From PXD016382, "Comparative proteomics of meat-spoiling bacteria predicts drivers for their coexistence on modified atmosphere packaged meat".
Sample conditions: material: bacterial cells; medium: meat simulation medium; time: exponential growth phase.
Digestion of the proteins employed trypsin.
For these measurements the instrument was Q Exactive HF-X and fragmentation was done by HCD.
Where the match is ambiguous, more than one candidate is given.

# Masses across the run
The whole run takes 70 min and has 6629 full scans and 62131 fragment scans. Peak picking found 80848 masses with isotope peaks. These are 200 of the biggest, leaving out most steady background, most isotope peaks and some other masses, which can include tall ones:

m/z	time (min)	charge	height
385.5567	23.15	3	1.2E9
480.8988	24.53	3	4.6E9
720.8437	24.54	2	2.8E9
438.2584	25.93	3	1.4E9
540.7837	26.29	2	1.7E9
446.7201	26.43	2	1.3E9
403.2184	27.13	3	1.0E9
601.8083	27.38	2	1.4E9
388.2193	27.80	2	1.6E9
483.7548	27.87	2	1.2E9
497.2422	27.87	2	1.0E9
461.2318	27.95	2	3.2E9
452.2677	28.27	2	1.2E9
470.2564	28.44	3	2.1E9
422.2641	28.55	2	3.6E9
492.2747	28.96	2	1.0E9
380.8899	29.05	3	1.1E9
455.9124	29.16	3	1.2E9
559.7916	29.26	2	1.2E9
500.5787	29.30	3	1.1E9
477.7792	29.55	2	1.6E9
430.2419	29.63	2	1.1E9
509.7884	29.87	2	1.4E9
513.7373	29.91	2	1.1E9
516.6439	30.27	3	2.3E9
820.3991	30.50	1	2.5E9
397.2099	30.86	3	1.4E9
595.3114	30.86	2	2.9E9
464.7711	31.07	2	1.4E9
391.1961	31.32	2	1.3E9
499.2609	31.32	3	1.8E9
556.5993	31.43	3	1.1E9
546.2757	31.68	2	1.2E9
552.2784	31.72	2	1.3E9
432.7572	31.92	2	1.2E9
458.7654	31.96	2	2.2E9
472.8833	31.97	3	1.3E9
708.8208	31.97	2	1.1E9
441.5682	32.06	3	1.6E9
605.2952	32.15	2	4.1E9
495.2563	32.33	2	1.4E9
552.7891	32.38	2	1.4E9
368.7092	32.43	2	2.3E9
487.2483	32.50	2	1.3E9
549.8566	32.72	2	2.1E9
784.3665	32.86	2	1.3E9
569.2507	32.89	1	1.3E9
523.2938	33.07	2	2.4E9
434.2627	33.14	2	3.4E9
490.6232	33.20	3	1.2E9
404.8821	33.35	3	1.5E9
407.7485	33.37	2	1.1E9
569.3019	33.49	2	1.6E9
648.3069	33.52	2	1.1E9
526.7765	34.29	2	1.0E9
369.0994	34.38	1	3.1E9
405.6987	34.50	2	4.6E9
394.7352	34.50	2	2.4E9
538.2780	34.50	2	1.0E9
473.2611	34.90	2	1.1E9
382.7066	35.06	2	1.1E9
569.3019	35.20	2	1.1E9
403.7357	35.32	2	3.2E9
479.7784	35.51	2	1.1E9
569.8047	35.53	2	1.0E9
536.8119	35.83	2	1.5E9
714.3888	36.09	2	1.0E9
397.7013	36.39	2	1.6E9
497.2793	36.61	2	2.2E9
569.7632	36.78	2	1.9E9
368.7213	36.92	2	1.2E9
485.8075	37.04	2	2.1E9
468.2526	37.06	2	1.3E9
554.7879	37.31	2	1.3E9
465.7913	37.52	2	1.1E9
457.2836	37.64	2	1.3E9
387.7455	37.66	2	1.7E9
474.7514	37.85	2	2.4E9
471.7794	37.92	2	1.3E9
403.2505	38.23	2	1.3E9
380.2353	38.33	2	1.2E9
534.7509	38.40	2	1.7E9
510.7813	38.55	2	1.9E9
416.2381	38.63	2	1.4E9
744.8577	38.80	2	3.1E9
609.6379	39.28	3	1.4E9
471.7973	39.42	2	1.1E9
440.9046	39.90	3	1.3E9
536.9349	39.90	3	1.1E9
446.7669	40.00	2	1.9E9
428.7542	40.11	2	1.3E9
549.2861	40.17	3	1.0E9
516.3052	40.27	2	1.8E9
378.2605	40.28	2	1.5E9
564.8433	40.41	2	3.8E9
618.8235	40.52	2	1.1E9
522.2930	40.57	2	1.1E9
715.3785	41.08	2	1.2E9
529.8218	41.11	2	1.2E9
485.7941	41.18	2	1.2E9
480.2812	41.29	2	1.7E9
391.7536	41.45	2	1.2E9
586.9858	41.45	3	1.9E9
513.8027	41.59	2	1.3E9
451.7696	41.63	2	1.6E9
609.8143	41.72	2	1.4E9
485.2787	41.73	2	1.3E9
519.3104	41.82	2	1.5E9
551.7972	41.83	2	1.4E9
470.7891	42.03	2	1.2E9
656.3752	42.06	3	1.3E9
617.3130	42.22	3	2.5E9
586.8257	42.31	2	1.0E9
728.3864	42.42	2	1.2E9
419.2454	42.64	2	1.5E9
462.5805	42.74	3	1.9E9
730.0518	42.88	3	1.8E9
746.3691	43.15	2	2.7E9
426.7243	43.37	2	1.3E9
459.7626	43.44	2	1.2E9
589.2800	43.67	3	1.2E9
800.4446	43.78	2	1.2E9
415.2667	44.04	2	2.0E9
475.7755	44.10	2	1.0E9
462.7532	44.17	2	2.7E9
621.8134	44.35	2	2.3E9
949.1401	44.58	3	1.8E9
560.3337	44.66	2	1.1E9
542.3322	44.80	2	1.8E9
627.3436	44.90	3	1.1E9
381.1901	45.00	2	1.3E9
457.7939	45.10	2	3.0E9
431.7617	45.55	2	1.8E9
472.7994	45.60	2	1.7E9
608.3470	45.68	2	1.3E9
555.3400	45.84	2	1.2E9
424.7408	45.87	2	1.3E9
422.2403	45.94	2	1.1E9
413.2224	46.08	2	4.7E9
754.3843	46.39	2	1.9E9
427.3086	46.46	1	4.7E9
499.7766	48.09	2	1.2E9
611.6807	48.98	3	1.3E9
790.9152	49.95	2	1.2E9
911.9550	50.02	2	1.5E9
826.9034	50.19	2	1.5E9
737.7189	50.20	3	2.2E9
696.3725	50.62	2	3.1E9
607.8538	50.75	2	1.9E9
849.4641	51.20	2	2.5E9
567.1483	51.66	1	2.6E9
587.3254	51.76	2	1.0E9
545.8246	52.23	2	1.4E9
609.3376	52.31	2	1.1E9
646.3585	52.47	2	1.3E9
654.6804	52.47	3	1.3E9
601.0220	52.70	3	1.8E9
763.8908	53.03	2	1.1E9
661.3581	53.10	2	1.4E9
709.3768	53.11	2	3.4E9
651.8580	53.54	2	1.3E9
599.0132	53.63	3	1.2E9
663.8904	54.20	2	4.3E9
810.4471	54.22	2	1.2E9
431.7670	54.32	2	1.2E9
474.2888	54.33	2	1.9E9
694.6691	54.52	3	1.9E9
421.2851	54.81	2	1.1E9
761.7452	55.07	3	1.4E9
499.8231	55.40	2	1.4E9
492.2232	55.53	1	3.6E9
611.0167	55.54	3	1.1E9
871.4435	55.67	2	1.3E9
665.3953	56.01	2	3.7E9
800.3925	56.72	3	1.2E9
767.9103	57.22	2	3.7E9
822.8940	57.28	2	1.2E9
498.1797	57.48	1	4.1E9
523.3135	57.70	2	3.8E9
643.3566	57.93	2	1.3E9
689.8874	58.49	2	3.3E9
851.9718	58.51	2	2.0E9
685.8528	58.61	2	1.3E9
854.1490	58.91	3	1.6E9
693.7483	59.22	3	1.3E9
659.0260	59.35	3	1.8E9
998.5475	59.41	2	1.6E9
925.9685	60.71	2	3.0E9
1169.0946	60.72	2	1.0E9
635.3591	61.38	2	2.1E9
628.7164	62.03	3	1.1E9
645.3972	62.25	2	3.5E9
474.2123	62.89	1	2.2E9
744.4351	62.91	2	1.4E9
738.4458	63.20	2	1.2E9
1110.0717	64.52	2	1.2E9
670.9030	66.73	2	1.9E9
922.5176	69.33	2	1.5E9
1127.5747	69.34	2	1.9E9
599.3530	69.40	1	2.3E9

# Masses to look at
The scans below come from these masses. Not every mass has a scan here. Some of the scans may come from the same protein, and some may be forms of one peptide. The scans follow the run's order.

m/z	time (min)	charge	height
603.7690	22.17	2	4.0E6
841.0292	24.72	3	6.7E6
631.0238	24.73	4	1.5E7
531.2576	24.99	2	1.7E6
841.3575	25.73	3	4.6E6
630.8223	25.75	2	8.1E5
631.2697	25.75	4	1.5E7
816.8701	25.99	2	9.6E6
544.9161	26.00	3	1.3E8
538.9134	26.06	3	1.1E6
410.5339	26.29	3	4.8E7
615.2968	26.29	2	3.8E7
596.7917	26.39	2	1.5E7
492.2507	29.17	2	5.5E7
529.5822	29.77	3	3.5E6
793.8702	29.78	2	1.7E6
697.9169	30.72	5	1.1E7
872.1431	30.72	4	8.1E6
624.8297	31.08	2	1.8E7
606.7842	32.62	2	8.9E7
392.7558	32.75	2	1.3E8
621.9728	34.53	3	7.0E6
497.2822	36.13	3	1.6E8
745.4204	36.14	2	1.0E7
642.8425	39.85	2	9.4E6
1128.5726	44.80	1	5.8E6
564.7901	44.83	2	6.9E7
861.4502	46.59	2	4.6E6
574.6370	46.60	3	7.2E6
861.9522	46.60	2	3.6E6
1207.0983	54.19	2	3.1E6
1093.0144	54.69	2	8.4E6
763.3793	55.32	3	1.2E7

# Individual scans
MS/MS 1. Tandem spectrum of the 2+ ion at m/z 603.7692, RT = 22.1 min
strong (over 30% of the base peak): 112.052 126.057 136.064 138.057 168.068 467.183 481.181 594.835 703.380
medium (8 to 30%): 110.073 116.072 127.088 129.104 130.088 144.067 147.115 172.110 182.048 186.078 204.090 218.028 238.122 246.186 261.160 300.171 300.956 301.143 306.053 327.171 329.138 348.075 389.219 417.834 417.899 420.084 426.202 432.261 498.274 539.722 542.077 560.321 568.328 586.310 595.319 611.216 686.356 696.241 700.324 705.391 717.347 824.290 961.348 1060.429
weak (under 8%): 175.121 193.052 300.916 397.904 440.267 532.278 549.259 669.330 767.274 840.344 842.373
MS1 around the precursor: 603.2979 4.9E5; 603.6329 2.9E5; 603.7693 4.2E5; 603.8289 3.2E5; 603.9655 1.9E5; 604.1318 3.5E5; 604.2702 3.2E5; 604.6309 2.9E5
Hits:
#1 C(+39.99)PTC(+57.02)HGAGHVK - 70%
#2 other - 30%
Protein: Chaperone protein DnaJ (dnaJ, A0AAW9K179), if the peptide is right
Annotated peaks:
147.115 → y1
246.186 → y2
440.267 → y4
568.328 → y6
705.391 → y7
696.241 → b6
767.274 → b7
824.290 → b8
961.348 → b9
481.181 → b9^2+
1060.429 → b10
129.104 → y1-18
130.088 → y1-17
110.073 → Imm-H

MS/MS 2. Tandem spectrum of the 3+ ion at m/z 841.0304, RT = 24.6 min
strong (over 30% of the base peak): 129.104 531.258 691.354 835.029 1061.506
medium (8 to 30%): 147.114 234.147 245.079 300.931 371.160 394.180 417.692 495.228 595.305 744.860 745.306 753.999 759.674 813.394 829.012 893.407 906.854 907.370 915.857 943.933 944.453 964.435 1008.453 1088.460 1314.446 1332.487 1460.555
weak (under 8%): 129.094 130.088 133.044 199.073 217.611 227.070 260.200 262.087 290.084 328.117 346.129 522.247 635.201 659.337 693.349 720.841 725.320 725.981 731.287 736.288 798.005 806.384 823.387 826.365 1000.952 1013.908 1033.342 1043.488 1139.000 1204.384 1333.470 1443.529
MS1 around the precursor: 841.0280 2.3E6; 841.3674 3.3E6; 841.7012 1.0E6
Hits:
#1 EDTC(+57.02)ETC(+57.02)HGNGAKPGTDPVTC(+57.02)SK - 99%
Protein: Chaperone protein DnaJ (dnaJ, A0AAW9K179)
Annotated peaks:
147.114 → y1
234.147 → y2
394.180 → y3
495.228 → y4
691.354 → y6
806.384 → y7
964.435 → y9
1061.506 → y10
531.258 → y10^2+
595.305 → y11^2+
659.337 → y13^2+
744.860 → y15^2+
813.394 → y16^2+
893.407 → y17^2+
943.933 → y18^2+
1008.453 → y19^2+
1088.460 → y20^2+
725.981 → y20^3+
1139.000 → y21^2+
798.005 → y22^3+
245.079 → b2
346.129 → b3
635.201 → b5
1033.342 → b8
1204.384 → b10
1332.487 → b12
1460.555 → b13
915.857 → b17^2+
1013.908 → b19^2+
129.104 → y1-18
130.088 → y1-17
1043.488 → y10-18
522.247 → y10-18^2+
227.070 → b2-18
328.117 → b3-18
1314.446 → b12-18
1443.529 → b13-17
906.854 → b17-18^2+
835.029 → prec-18^3+
262.087 → int TC(+57.02)
290.084 → int C(+57.02)E
371.160 → int PGTD
133.044 → Imm-C(cam)

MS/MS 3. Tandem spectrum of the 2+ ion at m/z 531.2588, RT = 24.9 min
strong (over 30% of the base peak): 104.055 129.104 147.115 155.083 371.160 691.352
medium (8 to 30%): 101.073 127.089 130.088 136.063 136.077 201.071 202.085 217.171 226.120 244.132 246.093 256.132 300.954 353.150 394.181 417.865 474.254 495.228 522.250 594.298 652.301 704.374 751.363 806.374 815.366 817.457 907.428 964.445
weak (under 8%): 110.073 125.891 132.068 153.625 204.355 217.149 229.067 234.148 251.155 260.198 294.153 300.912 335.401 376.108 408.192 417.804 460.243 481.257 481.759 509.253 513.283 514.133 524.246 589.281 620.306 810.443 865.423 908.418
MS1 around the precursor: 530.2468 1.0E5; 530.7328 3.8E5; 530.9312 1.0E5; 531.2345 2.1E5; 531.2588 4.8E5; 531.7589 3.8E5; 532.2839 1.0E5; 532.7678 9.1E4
Compared with scan 2, the neutral mass is about 1459.57 Da lighter. Recurring here: that scan's y1, y2, y3, y4, y6, y7 and y9.
Hits:
#1 PGTDPVTC(+57.02)SK - 99%
Protein: Chaperone protein DnaJ (dnaJ, A0AAW9K179)
Annotated peaks:
147.115 → y1
234.148 → y2
394.181 → y3
495.228 → y4
594.298 → y5
691.352 → y6
806.374 → y7
907.428 → y8
964.445 → y9
155.083 → b2
256.132 → b3
371.160 → b4
129.104 → y1-18
130.088 → y1-17
353.150 → b4-18
127.089 → a2
522.250 → prec-18^2+

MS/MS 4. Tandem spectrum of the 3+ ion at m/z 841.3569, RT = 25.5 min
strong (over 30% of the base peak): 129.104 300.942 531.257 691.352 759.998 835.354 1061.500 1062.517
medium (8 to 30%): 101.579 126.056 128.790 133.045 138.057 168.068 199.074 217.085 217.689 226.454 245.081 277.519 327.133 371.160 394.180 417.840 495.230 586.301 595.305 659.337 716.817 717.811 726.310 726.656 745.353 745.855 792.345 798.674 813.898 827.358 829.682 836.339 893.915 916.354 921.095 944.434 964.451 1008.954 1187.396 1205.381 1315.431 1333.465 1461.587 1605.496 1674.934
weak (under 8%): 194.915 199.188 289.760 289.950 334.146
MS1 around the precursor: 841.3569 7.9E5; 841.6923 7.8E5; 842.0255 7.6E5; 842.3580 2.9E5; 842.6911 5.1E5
Compared with scan 2, this peptide measures about 0.98 Da heavier. Recurring here: scan 2's y3, y4, y6, y9, y10, y10^2+, y11^2+ and y13^2+. Moved by the same mass, divided by the ion's charge: that scan's b12 to 1333.465, b17^2+ to 916.354, y15^2+ to 745.353, y16^2+ to 813.898, y17^2+ to 893.915.
Hits:
#1 EDTC(+57.02)ETC(+57.02)HGN(+0.98)GAKPGTDPVTC(+57.02)SK - 98%
Protein: Chaperone protein DnaJ (dnaJ, A0AAW9K179)
Annotated peaks:
394.180 → y3
495.230 → y4
691.352 → y6
964.451 → y9
1061.500 → y10
531.257 → y10^2+
595.305 → y11^2+
659.337 → y13^2+
745.353 → y15^2+
813.898 → y16^2+
893.915 → y17^2+
944.434 → y18^2+
1008.954 → y19^2+
759.998 → y21^3+
245.081 → b2
1333.465 → b12
916.354 → b17^2+
129.104 → y1-18
586.301 → y11-18^2+
1187.396 → b10-18
1315.431 → b12-18
217.085 → a2
835.354 → prec-18^3+
371.160 → int PGTD
133.045 → Imm-C(cam)
745.855 → y15^2+ isotope

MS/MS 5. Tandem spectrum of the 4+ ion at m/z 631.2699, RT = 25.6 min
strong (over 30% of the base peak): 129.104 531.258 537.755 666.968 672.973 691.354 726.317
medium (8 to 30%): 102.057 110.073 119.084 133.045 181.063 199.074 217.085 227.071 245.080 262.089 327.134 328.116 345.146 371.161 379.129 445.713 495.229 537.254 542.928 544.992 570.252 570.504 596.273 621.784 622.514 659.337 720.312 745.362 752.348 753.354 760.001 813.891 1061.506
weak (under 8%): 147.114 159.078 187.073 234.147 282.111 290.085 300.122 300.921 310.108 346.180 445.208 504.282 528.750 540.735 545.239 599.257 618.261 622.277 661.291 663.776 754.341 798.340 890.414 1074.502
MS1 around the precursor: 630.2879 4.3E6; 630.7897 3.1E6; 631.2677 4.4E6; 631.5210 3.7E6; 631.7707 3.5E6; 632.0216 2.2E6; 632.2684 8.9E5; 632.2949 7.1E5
The same neutral mass as scan 4, at another charge and at about the same time. Shared peaks include that scan's y4, y6, y10, y10^2+, y13^2+, y15^2+, y16^2+ and y21^3+.
Hits:
#1 EDTC(+57.02)ETC(+57.02)HGN(+0.98)GAKPGTDPVTC(+57.02)SK - 95%
Protein: Chaperone protein DnaJ (dnaJ, A0AAW9K179)
Annotated peaks:
147.114 → y1
234.147 → y2
495.229 → y4
691.354 → y6
346.180 → y6^2+
1061.506 → y10
531.258 → y10^2+
659.337 → y13^2+
745.362 → y15^2+
813.891 → y16^2+
542.928 → y16^3+
596.273 → y17^3+
672.973 → y19^3+
726.317 → y20^3+
544.992 → y20^4+
760.001 → y21^3+
570.252 → y21^4+
798.340 → y22^3+
245.080 → b2
129.104 → y1-18
890.414 → y8-17
445.208 → y8-18^2+
227.071 → b2-18
328.116 → b3-18
102.057 → a1
217.085 → a2
159.078 → int GT
262.089 → int TC(+57.02)
290.085 → int C(+57.02)E
371.161 → int PGTD
110.073 → Imm-H
133.045 → Imm-C(cam)
545.239 → y20^4+ isotope
570.504 → y21^4+ isotope

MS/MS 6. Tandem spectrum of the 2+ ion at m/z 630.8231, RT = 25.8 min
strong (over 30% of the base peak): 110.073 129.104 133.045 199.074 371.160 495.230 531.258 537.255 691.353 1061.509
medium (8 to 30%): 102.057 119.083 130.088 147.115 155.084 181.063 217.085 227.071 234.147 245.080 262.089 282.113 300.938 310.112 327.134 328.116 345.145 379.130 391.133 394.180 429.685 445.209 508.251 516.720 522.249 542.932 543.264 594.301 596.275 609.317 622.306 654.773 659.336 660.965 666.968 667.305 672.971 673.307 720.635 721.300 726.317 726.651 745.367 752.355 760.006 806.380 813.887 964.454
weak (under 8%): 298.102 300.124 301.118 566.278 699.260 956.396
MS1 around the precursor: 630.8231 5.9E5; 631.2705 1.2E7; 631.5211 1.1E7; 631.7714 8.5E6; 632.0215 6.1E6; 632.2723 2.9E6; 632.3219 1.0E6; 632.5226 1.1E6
Against scan 3, the neutral mass is about 199.13 Da heavier. The peaks in common include scan 3's y1, y2, y3, y4, y5, y6, y7 and y9.
Hits:
#1 AKPGTDPVTC(+57.02)SK - 99%
Protein: Chaperone protein DnaJ (dnaJ, A0AAW9K179)
Annotated peaks:
147.115 → y1
234.147 → y2
394.180 → y3
495.230 → y4
594.301 → y5
691.353 → y6
806.380 → y7
964.454 → y9
1061.509 → y10
531.258 → y10^2+
129.104 → y1-18
130.088 → y1-17
522.249 → y10-18^2+
622.306 → prec-17^2+
371.160 → int PGTD
133.045 → Imm-C(cam)

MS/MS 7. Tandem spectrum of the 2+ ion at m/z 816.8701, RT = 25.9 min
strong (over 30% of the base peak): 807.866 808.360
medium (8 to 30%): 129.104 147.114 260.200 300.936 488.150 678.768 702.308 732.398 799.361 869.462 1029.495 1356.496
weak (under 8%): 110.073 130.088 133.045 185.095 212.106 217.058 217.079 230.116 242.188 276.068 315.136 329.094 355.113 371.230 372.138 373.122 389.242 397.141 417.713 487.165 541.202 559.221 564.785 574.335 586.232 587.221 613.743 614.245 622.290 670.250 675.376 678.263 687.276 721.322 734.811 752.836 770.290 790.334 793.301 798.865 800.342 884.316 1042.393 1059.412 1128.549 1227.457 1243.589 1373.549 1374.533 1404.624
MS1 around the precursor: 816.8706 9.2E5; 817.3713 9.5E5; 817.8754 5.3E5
Hits:
#1 QTC(+57.02)DVC(+57.02)HGTGQEIK - 99%
Protein: Chaperone protein DnaJ (dnaJ, A0AAW9K179)
Annotated peaks:
147.114 → y1
260.200 → y2
389.242 → y3
574.335 → y5
675.376 → y6
732.398 → y7
869.462 → y8
1029.495 → y9
1128.549 → y10
564.785 → y10^2+
1243.589 → y11
622.290 → y11^2+
702.308 → y12^2+
752.836 → y13^2+
230.116 → b2
1059.412 → b9
1373.549 → b12
687.276 → b12^2+
129.104 → y1-18
130.088 → y1-17
242.188 → y2-18
371.230 → y3-18
212.106 → b2-18
372.138 → b3-18
373.122 → b3-17
487.165 → b4-18
488.150 → b4-17
586.232 → b5-18
587.221 → b5-17
884.316 → b7-17
1042.393 → b9-17
1227.457 → b11-17
613.743 → b11-18^2+
614.245 → b11-17^2+
1356.496 → b12-17
678.263 → b12-18^2+
678.768 → b12-17^2+
734.811 → b13-18^2+
807.866 → prec-18^2+
808.360 → prec-17^2+
276.068 → int C(+57.02)D
315.136 → int GQE
110.073 → Imm-H
133.045 → Imm-C(cam)

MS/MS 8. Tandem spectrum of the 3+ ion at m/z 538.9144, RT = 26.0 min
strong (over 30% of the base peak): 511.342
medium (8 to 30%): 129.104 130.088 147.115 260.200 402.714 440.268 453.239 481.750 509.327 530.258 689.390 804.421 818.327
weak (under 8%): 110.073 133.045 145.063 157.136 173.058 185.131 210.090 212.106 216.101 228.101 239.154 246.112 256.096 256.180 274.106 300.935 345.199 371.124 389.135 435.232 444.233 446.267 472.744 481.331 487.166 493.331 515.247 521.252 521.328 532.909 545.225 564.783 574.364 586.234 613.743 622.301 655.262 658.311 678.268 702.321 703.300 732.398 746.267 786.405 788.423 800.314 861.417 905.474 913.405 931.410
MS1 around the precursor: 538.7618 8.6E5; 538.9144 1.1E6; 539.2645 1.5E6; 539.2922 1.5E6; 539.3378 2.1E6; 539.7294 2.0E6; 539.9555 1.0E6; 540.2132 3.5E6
Against scan 7, this peptide measures about 18.00 Da lighter. The peaks in common include that scan's y1, y2, y7, y10^2+, y11^2+ and y12^2+. Shifted by that mass, divided by the ion's charge: that scan's b2 to 212.106, b12^2+ to 678.268.
Hits:
#1 QT(-18.01)C(+57.02)DVC(+57.02)HGTGQEIK - 80%
#2 QTC(+57.02)D(-18.01)VC(+57.02)HGTGQEIK - 10%
Protein: Chaperone protein DnaJ (dnaJ, A0AAW9K179)
Annotated peaks, assuming the first:
147.115 → y1
260.200 → y2
732.398 → y7
435.232 → y8^2+
515.247 → y9^2+
564.783 → y10^2+
622.301 → y11^2+
702.321 → y12^2+
212.106 → b2
487.166 → b4
586.234 → b5
746.267 → b6
613.743 → b11^2+
678.268 → b12^2+
129.104 → y1-18
130.088 → y1-17
532.909 → prec-18^3+
216.101 → int GTG
110.073 → Imm-H
133.045 → Imm-C(cam)

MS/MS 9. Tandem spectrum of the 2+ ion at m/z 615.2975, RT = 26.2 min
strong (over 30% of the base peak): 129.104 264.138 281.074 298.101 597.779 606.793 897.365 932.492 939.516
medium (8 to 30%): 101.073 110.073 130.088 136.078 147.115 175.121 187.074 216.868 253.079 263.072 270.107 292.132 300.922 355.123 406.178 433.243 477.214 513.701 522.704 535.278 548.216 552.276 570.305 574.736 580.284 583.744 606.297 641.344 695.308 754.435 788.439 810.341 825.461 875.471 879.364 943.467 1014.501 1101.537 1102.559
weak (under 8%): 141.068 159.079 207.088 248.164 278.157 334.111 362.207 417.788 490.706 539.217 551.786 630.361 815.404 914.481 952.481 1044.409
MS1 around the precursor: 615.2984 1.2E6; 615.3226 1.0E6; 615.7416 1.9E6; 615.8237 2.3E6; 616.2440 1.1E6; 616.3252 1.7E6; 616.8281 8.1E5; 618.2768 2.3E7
Hits:
#1 C(+57.02)HGSGTLNVER - 99%
Protein: Chaperone protein DnaJ (dnaJ, A0AAW9K179)
Annotated peaks:
175.121 → y1
630.361 → y5
788.439 → y7
875.471 → y8
932.492 → y9
535.278 → y10^2+
298.101 → b2
355.123 → b3
914.481 → y9-18
695.308 → b7-18
270.107 → a2
606.297 → prec-18^2+
110.073 → Imm-H
Further peaks fit a co-eluting peptide: KSAGAATTTYMK (2+), giving y1 147.115, y2 278.157, y7 815.404, y9 943.467, b10 952.481, y10 1014.501, y11 1101.537

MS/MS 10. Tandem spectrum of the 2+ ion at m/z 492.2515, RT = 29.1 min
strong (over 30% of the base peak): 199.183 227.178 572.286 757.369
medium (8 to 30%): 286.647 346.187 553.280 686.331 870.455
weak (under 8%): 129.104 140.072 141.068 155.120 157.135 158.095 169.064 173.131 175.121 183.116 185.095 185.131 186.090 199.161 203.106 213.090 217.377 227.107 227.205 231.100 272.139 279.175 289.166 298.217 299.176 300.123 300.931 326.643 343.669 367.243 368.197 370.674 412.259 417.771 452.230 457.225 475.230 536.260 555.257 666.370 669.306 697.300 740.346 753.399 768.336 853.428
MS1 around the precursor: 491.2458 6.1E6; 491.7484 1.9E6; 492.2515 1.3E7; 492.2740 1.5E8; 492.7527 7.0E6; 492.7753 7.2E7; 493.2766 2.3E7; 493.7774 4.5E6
Hits:
#1 ETSITYNR - 90%
Protein: Chaperone protein DnaJ (dnaJ, A0AAW9K179)
Annotated peaks:
175.121 → y1
289.166 → y2
452.230 → y3
553.280 → y4
666.370 → y5
753.399 → y6
231.100 → b2
158.095 → y1-17
272.139 → y2-17
368.197 → y6-18^2+
213.090 → b2-18
300.123 → b3-18
203.106 → a2
Further peaks fit a co-eluting peptide: IIANPEGNR (2+), giving b2 227.178, b3 298.217, y3 346.187, b4 412.259, y4 475.230, y5 572.286, y6 686.331, y7 757.369, y8 870.455

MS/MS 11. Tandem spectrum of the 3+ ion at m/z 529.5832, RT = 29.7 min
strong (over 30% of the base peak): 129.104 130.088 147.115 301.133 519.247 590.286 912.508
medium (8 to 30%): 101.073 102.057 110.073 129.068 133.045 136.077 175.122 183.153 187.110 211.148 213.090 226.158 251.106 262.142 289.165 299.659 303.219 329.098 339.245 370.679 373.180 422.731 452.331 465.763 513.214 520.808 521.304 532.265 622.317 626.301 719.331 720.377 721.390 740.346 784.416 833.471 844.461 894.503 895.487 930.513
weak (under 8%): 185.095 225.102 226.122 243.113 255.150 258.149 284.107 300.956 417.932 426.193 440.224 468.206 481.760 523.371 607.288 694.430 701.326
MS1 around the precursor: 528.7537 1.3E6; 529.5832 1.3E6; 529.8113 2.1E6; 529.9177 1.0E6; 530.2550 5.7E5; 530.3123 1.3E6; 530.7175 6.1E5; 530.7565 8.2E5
Hits:
#1 YHPDINQEAGAEDK - 99%
Protein: Chaperone protein DnaJ (dnaJ, A0AAW9K179)
Annotated peaks:
147.115 → y1
262.142 → y2
519.247 → y5
590.286 → y6
719.331 → y7
301.133 → b2
513.214 → b4
626.301 → b5
740.346 → b6
370.679 → b6^2+
129.104 → y1-18
130.088 → y1-17
373.180 → y3-18
701.326 → y7-18
426.193 → b7-17^2+
101.073 → Imm-Q
102.057 → Imm-E
110.073 → Imm-H
136.077 → Imm-Y

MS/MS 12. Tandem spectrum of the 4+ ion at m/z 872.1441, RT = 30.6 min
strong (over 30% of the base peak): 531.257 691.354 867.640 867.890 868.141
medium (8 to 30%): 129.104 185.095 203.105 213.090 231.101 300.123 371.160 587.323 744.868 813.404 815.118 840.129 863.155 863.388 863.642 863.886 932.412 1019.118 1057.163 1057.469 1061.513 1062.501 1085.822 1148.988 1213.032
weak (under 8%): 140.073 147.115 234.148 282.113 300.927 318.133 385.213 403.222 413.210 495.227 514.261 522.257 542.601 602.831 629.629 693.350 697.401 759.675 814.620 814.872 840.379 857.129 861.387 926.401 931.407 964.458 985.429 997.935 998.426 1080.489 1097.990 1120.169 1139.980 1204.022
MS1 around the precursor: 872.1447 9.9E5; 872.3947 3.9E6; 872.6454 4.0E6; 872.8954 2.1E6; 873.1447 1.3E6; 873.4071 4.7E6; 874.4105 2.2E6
Against scan 2, this peptide measures about 964.48 Da heavier. Shared peaks include that scan's y1, y2, y4, y6, y10, y10^2+, y15^2+ and y16^2+.
Hits:
#1 ETSITYNREDTC(+57.02)ETC(+57.02)HGNGAKPGTDPVTC(+57.02)SK - 90%
Protein: Chaperone protein DnaJ (dnaJ, A0AAW9K179)
Annotated peaks:
147.115 → y1
234.148 → y2
495.227 → y4
691.354 → y6
964.458 → y9
1061.513 → y10
531.257 → y10^2+
744.868 → y15^2+
813.404 → y16^2+
542.601 → y16^3+
629.629 → y18^3+
759.675 → y21^3+
985.429 → y26^3+
1019.118 → y27^3+
1085.822 → y29^3+
814.620 → y29^4+
231.101 → b2
318.133 → b3
1148.988 → b20^2+
1213.032 → b21^2+
932.412 → b25^3+
129.104 → y1-18
522.257 → y10-18^2+
213.090 → b2-18
300.123 → b3-18
413.210 → b4-18
514.261 → b5-18
1139.980 → b20-18^2+
1204.022 → b21-18^2+
203.105 → a2
867.640 → prec-18^4+
867.890 → prec-17^4+
371.160 → int PGTD
403.222 → int TSIT
814.872 → y29^4+ isotope
815.118 → y29^4+ 2nd isotope
868.141 → prec-17^4+ isotope

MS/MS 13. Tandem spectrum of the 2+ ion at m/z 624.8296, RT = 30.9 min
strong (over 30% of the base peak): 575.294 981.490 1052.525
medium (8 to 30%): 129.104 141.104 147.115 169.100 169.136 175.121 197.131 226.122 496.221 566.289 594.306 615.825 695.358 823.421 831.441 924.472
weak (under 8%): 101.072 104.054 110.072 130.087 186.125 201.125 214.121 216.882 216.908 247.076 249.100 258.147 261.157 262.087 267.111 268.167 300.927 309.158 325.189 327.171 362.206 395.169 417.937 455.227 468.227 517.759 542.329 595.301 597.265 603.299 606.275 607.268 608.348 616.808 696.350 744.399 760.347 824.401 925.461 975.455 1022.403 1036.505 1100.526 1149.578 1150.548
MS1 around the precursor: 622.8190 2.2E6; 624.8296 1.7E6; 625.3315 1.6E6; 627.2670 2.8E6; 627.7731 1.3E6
Hits:
#1 VPAGTQTGTNFR - 99%
Protein: Chaperone protein DnaJ (dnaJ, A0AAW9K179)
Annotated peaks:
175.121 → y1
594.306 → y5
695.358 → y6
823.421 → y7
924.472 → y8
981.490 → y9
1052.525 → y10
1149.578 → y11
575.294 → y11^2+
197.131 → b2
268.167 → b3
325.189 → b4
517.759 → y10-18^2+
566.289 → y11-18^2+
169.136 → a2
615.825 → prec-18^2+
141.104 → int PA-28
169.100 → int PA
226.122 → int PAG
327.171 → int PAGT
455.227 → int PAGTQ
101.072 → Imm-Q

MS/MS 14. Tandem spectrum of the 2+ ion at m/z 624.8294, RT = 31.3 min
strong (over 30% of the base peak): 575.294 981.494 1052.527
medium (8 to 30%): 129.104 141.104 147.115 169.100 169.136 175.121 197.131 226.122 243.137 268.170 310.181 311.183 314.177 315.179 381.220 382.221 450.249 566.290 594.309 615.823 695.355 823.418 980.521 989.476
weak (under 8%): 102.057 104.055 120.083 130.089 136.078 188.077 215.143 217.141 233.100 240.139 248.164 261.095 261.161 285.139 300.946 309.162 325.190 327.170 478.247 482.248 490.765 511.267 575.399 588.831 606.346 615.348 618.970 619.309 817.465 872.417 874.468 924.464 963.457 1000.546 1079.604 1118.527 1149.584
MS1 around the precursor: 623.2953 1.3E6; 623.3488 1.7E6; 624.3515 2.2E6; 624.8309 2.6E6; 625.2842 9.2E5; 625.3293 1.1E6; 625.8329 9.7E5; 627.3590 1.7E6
The same precursor as scan 13 and at about the same time. Shared peaks include that scan's y5, y6, y7, y8, y9, y10, y11 and y11^2+.
Hits:
#1 VPAGTQTGTNFR - 99%
Protein: Chaperone protein DnaJ (dnaJ, A0AAW9K179)
Annotated peaks:
175.121 → y1
594.309 → y5
695.355 → y6
823.418 → y7
924.464 → y8
981.494 → y9
1052.527 → y10
1149.584 → y11
575.294 → y11^2+
197.131 → b2
268.170 → b3
325.190 → b4
482.248 → y9-18^2+
566.290 → y11-18^2+
169.136 → a2
615.823 → prec-18^2+
141.104 → int PA-28
169.100 → int PA
226.122 → int PAG
327.170 → int PAGT
120.083 → Imm-F

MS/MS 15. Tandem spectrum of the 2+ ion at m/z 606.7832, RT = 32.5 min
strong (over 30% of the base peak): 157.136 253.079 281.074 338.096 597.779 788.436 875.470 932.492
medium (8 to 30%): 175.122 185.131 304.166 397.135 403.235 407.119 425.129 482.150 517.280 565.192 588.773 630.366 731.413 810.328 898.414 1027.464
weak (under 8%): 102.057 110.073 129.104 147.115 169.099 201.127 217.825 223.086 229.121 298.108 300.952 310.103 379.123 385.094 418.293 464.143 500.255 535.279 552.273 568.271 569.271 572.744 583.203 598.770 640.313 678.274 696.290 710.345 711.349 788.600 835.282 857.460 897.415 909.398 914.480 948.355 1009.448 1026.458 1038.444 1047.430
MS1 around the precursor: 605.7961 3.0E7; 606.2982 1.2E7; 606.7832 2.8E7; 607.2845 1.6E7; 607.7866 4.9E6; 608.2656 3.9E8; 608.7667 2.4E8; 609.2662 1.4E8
Compared with scan 9, the neutral mass is about 17.03 Da lighter. Shared peaks include scan 9's y1, y5, y7, y8, y9 and y10^2+. Shifted by that mass: scan 9's b2 to 281.074, b3 to 338.096.
Hits:
#1 C(+39.99)HGSGTLNVER - 90%
Protein: Chaperone protein DnaJ (dnaJ, A0AAW9K179)
Annotated peaks:
175.122 → y1
304.166 → y2
403.235 → y3
517.280 → y4
630.366 → y5
731.413 → y6
788.436 → y7
875.470 → y8
932.492 → y9
535.279 → y10^2+
281.074 → b2
338.096 → b3
425.129 → b4
482.150 → b5
583.203 → b6
696.290 → b7
810.328 → b8
909.398 → b9
1038.444 → b10
500.255 → y4-17
857.460 → y8-18
914.480 → y9-18
407.119 → b4-18
464.143 → b5-18
565.192 → b6-18
678.274 → b7-18
253.079 → a2
310.103 → a3
397.135 → a4
597.779 → prec-18^2+
201.127 → int VE-28
229.121 → int VE
102.057 → Imm-E
110.073 → Imm-H

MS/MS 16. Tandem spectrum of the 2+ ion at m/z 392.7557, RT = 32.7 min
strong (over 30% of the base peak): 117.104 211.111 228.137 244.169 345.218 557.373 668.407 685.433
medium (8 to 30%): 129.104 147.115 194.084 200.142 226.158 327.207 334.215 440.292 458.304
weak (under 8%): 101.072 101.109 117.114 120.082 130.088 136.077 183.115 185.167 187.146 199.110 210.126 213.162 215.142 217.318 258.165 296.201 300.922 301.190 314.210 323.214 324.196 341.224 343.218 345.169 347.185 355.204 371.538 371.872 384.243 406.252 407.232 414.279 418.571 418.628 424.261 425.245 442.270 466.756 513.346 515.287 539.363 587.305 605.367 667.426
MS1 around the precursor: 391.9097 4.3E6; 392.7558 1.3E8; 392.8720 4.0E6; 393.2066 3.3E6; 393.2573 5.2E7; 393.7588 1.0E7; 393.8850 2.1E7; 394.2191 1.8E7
Hits:
#1 VQVITPK - 99%
Protein: Chaperone protein DnaJ (dnaJ, A0AAW9K179)
Annotated peaks:
147.115 → y1
244.169 → y2
345.218 → y3
458.304 → y4
557.373 → y5
685.433 → y6
343.218 → y6^2+
228.137 → b2
327.207 → b3
440.292 → b4
129.104 → y1-18
130.088 → y1-17
226.158 → y2-18
539.363 → y5-18
667.426 → y6-18
668.407 → y6-17
334.215 → y6-18^2+
210.126 → b2-18
211.111 → b2-17
200.142 → a2
384.243 → prec-17^2+
185.167 → int VI-28
187.146 → int IT-28
199.110 → int TP
213.162 → int VI
215.142 → int IT
296.201 → int VIT-18
314.210 → int VIT
341.224 → int QVI
442.270 → int QVIT
101.072 → Imm-Q
101.109 → Imm-K

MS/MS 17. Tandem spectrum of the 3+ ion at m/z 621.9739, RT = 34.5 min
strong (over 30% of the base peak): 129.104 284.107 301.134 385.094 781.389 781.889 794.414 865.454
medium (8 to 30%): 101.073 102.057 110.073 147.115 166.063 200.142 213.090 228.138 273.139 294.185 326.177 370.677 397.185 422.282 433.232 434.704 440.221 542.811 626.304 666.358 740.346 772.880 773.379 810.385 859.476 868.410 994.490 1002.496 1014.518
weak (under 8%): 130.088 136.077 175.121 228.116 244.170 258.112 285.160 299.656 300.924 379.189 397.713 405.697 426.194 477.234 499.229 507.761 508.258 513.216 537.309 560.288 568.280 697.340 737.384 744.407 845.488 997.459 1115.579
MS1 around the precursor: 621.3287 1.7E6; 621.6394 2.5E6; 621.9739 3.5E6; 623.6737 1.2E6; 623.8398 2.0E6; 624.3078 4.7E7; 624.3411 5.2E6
Hits:
#1 YHPDINQEAGAEDKFK picked at isotope +2 - 99%
Protein: Chaperone protein DnaJ (dnaJ, A0AAW9K179)
Annotated peaks:
147.115 → y1
294.185 → y2
422.282 → y3
537.309 → y4
666.358 → y5
794.414 → y7
397.713 → y7^2+
865.454 → y8
433.232 → y8^2+
994.490 → y9
781.389 → y14^2+
301.134 → b2
513.216 → b4
626.304 → b5
740.346 → b6
370.677 → b6^2+
868.410 → b7
434.704 → b7^2+
997.459 → b8
499.229 → b8^2+
129.104 → y1-18
130.088 → y1-17
772.880 → y14-17^2+
426.194 → b7-17^2+
273.139 → a2
200.142 → int IN-28
213.090 → int PD
228.138 → int IN
258.112 → int QE
326.177 → int PDI
440.221 → int PDIN
568.280 → int PDINQ
101.073 → Imm-Q
102.057 → Imm-E
110.073 → Imm-H
136.077 → Imm-Y
773.379 → y14-17^2+ isotope
781.889 → y14^2+ isotope

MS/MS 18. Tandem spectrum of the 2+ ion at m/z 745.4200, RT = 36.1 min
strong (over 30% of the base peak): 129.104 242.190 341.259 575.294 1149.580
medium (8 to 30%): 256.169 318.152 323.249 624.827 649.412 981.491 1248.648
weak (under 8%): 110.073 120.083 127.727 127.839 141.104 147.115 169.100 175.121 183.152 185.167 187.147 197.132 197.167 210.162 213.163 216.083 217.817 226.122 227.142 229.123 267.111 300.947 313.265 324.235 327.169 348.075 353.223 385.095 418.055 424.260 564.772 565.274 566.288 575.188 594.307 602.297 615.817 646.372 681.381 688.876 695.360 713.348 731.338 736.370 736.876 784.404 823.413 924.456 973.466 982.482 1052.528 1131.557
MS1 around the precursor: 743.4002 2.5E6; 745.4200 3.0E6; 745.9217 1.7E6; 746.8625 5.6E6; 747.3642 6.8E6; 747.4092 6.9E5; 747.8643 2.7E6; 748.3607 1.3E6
Against scan 13, this peptide measures about 241.18 Da heavier. Shared peaks include scan 13's y1, y5, y6, y7, y9, y10, y11 and y11^2+.
Hits:
#1 LKVPAGTQTGTNFR - 99%
Protein: Chaperone protein DnaJ (dnaJ, A0AAW9K179)
Annotated peaks:
175.121 → y1
594.307 → y5
695.360 → y6
823.413 → y7
981.491 → y9
1052.528 → y10
1149.580 → y11
575.294 → y11^2+
1248.648 → y12
624.827 → y12^2+
688.876 → y13^2+
242.190 → b2
341.259 → b3
566.288 → y11-18^2+
615.817 → y12-18^2+
323.249 → b3-18
324.235 → b3-17
649.412 → b7-18
313.265 → a3
141.104 → int PA-28
169.100 → int PA
197.132 → int VP
226.122 → int PAG
327.169 → int PAGT
120.083 → Imm-F

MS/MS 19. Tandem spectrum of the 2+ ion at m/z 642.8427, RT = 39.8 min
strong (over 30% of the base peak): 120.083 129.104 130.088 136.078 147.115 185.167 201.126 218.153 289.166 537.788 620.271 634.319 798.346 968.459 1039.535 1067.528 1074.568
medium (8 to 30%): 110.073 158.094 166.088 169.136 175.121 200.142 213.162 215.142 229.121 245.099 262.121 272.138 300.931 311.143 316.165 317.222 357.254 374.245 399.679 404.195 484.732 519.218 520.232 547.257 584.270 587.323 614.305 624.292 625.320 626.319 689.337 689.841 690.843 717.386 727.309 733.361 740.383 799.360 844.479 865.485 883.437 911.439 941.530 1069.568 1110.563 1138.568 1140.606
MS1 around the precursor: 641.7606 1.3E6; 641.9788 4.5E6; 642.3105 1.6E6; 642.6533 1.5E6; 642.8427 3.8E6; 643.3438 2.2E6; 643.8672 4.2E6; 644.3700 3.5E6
Hits:
#1 RDYYEALGVAK - 99%
Protein: Chaperone protein DnaJ (dnaJ, A0AAW9K179)
Annotated peaks:
147.115 → y1
218.153 → y2
317.222 → y3
374.245 → y4
272.138 → b2
727.309 → b5
798.346 → b6
399.679 → b6^2+
911.439 → b7
968.459 → b8
484.732 → b8^2+
1067.528 → b9
1138.568 → b10
129.104 → y1-18
130.088 → y1-17
200.142 → y2-18
201.126 → y2-17
1110.563 → y10-18
883.437 → a7
1039.535 → a9
634.319 → prec-17^2+
136.078 → Imm-Y

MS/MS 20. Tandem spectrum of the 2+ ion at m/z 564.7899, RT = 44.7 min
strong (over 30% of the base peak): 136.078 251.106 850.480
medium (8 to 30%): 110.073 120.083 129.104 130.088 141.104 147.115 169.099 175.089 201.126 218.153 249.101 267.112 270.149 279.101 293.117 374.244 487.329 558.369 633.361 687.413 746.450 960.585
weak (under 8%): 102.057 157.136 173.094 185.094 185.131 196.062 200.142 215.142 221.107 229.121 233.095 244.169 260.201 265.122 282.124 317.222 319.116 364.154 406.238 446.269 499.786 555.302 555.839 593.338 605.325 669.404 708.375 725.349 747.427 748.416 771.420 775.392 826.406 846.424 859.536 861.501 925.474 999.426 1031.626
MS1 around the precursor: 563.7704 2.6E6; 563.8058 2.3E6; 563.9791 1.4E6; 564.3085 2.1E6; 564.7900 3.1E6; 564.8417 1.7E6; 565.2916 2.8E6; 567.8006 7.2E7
Compared with scan 19, the neutral mass is about 156.11 Da lighter. Recurring here: scan 19's y1, y2, y3 and y4.
Hits:
#1 DYYEALGVAK - 99%
Protein: Chaperone protein DnaJ (dnaJ, A0AAW9K179)
Annotated peaks:
147.115 → y1
218.153 → y2
317.222 → y3
374.244 → y4
487.329 → y5
244.169 → y5^2+
558.369 → y6
687.413 → y7
850.480 → y8
279.101 → b2
129.104 → y1-18
130.088 → y1-17
200.142 → y2-18
201.126 → y2-17
669.404 → y7-18
251.106 → a2
157.136 → int AL-28
185.131 → int AL
265.122 → int YE-28
293.117 → int YE
364.154 → int YEA
102.057 → Imm-E
136.078 → Imm-Y

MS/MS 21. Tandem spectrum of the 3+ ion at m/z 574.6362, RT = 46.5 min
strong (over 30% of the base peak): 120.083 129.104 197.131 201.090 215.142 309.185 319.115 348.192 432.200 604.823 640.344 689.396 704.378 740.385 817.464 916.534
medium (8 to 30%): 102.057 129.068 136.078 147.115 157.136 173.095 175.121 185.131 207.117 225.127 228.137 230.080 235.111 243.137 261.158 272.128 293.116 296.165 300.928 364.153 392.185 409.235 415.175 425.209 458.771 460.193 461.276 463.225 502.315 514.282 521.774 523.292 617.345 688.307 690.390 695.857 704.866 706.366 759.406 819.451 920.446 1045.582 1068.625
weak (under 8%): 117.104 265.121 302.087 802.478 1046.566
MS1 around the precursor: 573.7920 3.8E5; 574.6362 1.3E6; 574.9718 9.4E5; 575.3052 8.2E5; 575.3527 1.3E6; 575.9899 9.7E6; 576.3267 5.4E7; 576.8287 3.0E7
Hits:
#1 EIAEAYEVLSDAQKR - 99%
Protein: Chaperone protein DnaJ (dnaJ, A0AAW9K179)
Annotated peaks:
175.121 → y1
502.315 → y4
617.345 → y5
704.378 → y6
817.464 → y7
409.235 → y7^2+
916.534 → y8
458.771 → y8^2+
1045.582 → y9
523.292 → y9^2+
604.823 → y10^2+
640.344 → y11^2+
704.866 → y12^2+
740.385 → y13^2+
243.137 → b2
514.282 → y9-18^2+
695.857 → y12-18^2+
225.127 → b2-18
296.165 → b3-18
425.209 → b4-18
102.057 → a1
215.142 → a2
157.136 → int IA-28
173.095 → int AE-28
185.131 → int IA
201.090 → int AE
207.117 → int AY-28
235.111 → int AY
265.121 → int YE-28
272.128 → int AEA
293.116 → int YE
364.153 → int EAY
392.185 → int YEV
463.225 → int AYEV
136.078 → Imm-Y

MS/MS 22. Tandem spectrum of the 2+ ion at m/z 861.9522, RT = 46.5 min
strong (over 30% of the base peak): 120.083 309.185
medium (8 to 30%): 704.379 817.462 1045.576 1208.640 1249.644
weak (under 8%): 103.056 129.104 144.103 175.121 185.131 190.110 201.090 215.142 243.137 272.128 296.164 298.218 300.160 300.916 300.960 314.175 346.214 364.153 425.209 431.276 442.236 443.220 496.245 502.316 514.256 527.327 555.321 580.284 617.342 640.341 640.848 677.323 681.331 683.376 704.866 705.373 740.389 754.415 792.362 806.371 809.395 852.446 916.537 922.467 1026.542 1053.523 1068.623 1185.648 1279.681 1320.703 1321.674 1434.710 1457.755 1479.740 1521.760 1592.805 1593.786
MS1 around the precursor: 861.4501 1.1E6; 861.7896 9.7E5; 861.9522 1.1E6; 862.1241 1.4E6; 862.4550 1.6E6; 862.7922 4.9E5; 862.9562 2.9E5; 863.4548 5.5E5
Hits:
#1 EIAEAYEVLSDAQKR picked at isotope +1 - 99%
Protein: Chaperone protein DnaJ (dnaJ, A0AAW9K179)
Annotated peaks:
175.121 → y1
431.276 → y3
502.316 → y4
617.342 → y5
704.379 → y6
817.462 → y7
916.537 → y8
1045.576 → y9
1208.640 → y10
1279.681 → y11
640.341 → y11^2+
704.866 → y12^2+
740.389 → y13^2+
243.137 → b2
314.175 → b3
443.220 → b4
514.256 → b5
677.323 → b6
806.371 → b7
296.164 → b3-18
425.209 → b4-18
496.245 → b5-18
215.142 → a2
852.446 → prec-18^2+
272.128 → int AEA
364.153 → int EAY
640.848 → y11^2+ isotope
705.373 → y12^2+ isotope

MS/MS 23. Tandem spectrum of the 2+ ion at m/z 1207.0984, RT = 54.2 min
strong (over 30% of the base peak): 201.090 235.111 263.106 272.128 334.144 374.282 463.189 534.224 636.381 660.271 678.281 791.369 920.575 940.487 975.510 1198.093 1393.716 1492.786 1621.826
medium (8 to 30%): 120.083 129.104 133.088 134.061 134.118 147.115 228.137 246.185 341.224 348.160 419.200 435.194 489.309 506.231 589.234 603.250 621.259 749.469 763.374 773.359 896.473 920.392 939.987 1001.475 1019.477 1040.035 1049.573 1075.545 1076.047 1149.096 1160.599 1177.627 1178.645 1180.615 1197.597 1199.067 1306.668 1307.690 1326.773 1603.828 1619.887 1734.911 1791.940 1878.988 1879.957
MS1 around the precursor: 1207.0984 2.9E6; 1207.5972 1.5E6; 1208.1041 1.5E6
Hits:
#1 DFAEASGIEVSEQEGNIFDKVK picked at isotope +1 - 99%
Protein: Chaperone protein DnaJ (dnaJ, A0AAW9K179)
Annotated peaks:
147.115 → y1
246.185 → y2
374.282 → y3
489.309 → y4
636.381 → y5
749.469 → y6
1049.573 → y9
1177.627 → y10
1306.668 → y11
1393.716 → y12
1492.786 → y13
1621.826 → y14
1734.911 → y15
1791.940 → y16
896.473 → y16^2+
1878.988 → y17
939.987 → y17^2+
975.510 → y18^2+
1040.035 → y19^2+
1075.545 → y20^2+
263.106 → b2
334.144 → b3
463.189 → b4
534.224 → b5
621.259 → b6
678.281 → b7
791.369 → b8
1019.477 → b10
129.104 → y1-18
1160.599 → y10-17
1603.828 → y14-18
603.250 → b6-18
660.271 → b7-18
773.359 → b8-18
1001.475 → b10-18
235.111 → a2
435.194 → a4
506.231 → a5
763.374 → a8
1197.597 → prec-18^2+
1198.093 → prec-17^2+
201.090 → int AE
228.137 → int NI
272.128 → int AEA
348.160 → int FAE
419.200 → int FAEA
120.083 → Imm-F
940.487 → y17^2+ isotope
1076.047 → y20^2+ isotope

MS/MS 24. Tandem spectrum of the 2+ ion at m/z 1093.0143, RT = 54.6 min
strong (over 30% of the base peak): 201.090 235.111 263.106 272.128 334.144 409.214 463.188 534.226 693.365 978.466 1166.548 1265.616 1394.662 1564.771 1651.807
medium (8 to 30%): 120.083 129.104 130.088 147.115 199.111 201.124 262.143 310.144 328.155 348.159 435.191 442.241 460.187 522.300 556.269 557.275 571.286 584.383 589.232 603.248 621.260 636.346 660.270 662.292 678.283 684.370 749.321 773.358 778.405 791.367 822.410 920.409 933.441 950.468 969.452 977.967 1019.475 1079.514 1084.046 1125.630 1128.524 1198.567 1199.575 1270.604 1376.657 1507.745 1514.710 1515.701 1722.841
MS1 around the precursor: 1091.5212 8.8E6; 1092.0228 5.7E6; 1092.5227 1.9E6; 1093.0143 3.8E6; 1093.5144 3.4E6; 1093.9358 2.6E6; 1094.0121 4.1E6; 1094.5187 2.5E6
Hits:
#1 DFAEASGIEVSEQEGNIFDK - 99%
Protein: Chaperone protein DnaJ (dnaJ, A0AAW9K179)
Annotated peaks:
147.115 → y1
262.143 → y2
409.214 → y3
522.300 → y4
636.346 → y5
693.365 → y6
822.410 → y7
950.468 → y8
1079.514 → y9
1166.548 → y10
1265.616 → y11
1394.662 → y12
1507.745 → y13
1564.771 → y14
1651.807 → y15
1722.841 → y16
263.106 → b2
334.144 → b3
463.188 → b4
534.226 → b5
621.260 → b6
678.283 → b7
791.367 → b8
920.409 → b9
1019.475 → b10
129.104 → y1-18
130.088 → y1-17
933.441 → y8-17
1376.657 → y12-18
603.248 → b6-18
660.270 → b7-18
773.358 → b8-18
235.111 → a2
435.191 → a4
201.090 → int AE
272.128 → int AEA
348.159 → int FAE
120.083 → Imm-F

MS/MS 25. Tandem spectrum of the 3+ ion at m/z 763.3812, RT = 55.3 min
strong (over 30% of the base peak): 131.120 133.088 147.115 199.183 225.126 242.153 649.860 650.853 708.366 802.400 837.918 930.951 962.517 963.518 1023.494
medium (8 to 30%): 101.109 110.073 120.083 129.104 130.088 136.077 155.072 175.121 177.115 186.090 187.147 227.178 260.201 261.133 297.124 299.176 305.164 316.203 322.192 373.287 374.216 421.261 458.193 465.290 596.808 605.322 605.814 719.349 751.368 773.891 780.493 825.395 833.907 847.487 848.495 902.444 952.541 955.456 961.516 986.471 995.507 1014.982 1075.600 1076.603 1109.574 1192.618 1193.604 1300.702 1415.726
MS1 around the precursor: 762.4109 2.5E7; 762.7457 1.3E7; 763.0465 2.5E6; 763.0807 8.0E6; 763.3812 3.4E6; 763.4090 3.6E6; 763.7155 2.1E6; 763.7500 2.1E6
Hits:
#1 LQGQGEAGMN(+0.98)GGPHGDLFVVFR picked at isotope +1 - 90%
Protein: Chaperone protein DnaJ (dnaJ, A0AAW9K179)
Annotated peaks:
175.121 → y1
322.192 → y2
421.261 → y3
780.493 → y6
952.541 → y8
1300.702 → y12
650.853 → y12^2+
1415.726 → y13
708.366 → y13^2+
773.891 → y14^2+
802.400 → y15^2+
837.918 → y16^2+
902.444 → y17^2+
930.951 → y18^2+
1023.494 → y20^2+
242.153 → b2
299.176 → b3
305.164 → y2-17
986.471 → y19-17^2+
1014.982 → y20-17^2+
225.126 → b2-17
186.090 → int QG
110.073 → Imm-H
120.083 → Imm-F

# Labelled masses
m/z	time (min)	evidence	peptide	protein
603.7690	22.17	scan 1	C(+39.99)PTC(+57.02)HGAGHVK (uncertain)	dnaJ, if the peptide is right
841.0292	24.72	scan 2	EDTC(+57.02)ETC(+57.02)HGNGAKPGTDPVTC(+57.02)SK	dnaJ
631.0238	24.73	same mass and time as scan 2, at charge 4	EDTC(+57.02)ETC(+57.02)HGNGAKPGTDPVTC(+57.02)SK	dnaJ
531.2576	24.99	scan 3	PGTDPVTC(+57.02)SK	dnaJ
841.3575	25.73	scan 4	EDTC(+57.02)ETC(+57.02)HGN(+0.98)GAKPGTDPVTC(+57.02)SK	dnaJ
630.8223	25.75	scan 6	AKPGTDPVTC(+57.02)SK	dnaJ
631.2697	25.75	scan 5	EDTC(+57.02)ETC(+57.02)HGN(+0.98)GAKPGTDPVTC(+57.02)SK	dnaJ
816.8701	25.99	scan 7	QTC(+57.02)DVC(+57.02)HGTGQEIK	dnaJ
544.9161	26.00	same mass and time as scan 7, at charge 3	QTC(+57.02)DVC(+57.02)HGTGQEIK	dnaJ
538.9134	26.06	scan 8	QT(-18.01)C(+57.02)DVC(+57.02)HGTGQEIK (site uncertain)	dnaJ
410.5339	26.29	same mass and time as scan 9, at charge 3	C(+57.02)HGSGTLNVER	dnaJ
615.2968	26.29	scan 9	C(+57.02)HGSGTLNVER	dnaJ
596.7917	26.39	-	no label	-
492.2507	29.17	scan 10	ETSITYNR	dnaJ
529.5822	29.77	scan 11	YHPDINQEAGAEDK	dnaJ
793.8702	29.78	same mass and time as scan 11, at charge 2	YHPDINQEAGAEDK	dnaJ
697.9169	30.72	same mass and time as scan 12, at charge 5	ETSITYNREDTC(+57.02)ETC(+57.02)HGNGAKPGTDPVTC(+57.02)SK	dnaJ
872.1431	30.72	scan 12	ETSITYNREDTC(+57.02)ETC(+57.02)HGNGAKPGTDPVTC(+57.02)SK	dnaJ
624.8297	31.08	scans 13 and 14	VPAGTQTGTNFR	dnaJ
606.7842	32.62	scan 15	C(+39.99)HGSGTLNVER	dnaJ
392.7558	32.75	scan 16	VQVITPK	dnaJ
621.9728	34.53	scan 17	YHPDINQEAGAEDKFK picked at isotope +2	dnaJ
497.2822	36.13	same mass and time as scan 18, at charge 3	LKVPAGTQTGTNFR	dnaJ
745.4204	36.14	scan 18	LKVPAGTQTGTNFR	dnaJ
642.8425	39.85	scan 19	RDYYEALGVAK	dnaJ
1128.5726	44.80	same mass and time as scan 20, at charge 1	DYYEALGVAK	dnaJ
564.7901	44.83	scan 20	DYYEALGVAK	dnaJ
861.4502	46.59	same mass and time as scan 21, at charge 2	EIAEAYEVLSDAQKR	dnaJ
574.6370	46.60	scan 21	EIAEAYEVLSDAQKR	dnaJ
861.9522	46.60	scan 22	EIAEAYEVLSDAQKR picked at isotope +1	dnaJ
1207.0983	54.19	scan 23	DFAEASGIEVSEQEGNIFDKVK picked at isotope +1	dnaJ
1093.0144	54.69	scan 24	DFAEASGIEVSEQEGNIFDK	dnaJ
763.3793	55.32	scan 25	LQGQGEAGMN(+0.98)GGPHGDLFVVFR picked at isotope +1	dnaJ

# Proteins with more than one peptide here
- Scans 2, 3, 4, 5, 6, 7, 8, 9, 10, 11, 12, 13, 14, 15, 16, 17, 18, 19, 20, 21, 22, 23, 24 and 25: 18 peptides of Chaperone protein DnaJ (dnaJ, A0AAW9K179). These scans cover residues 4-14, 32-62, 143-184, 195-208, 242-263, 305-318, 339-345 and 357-378 of its 390 residues. Scan 1 may belong here too.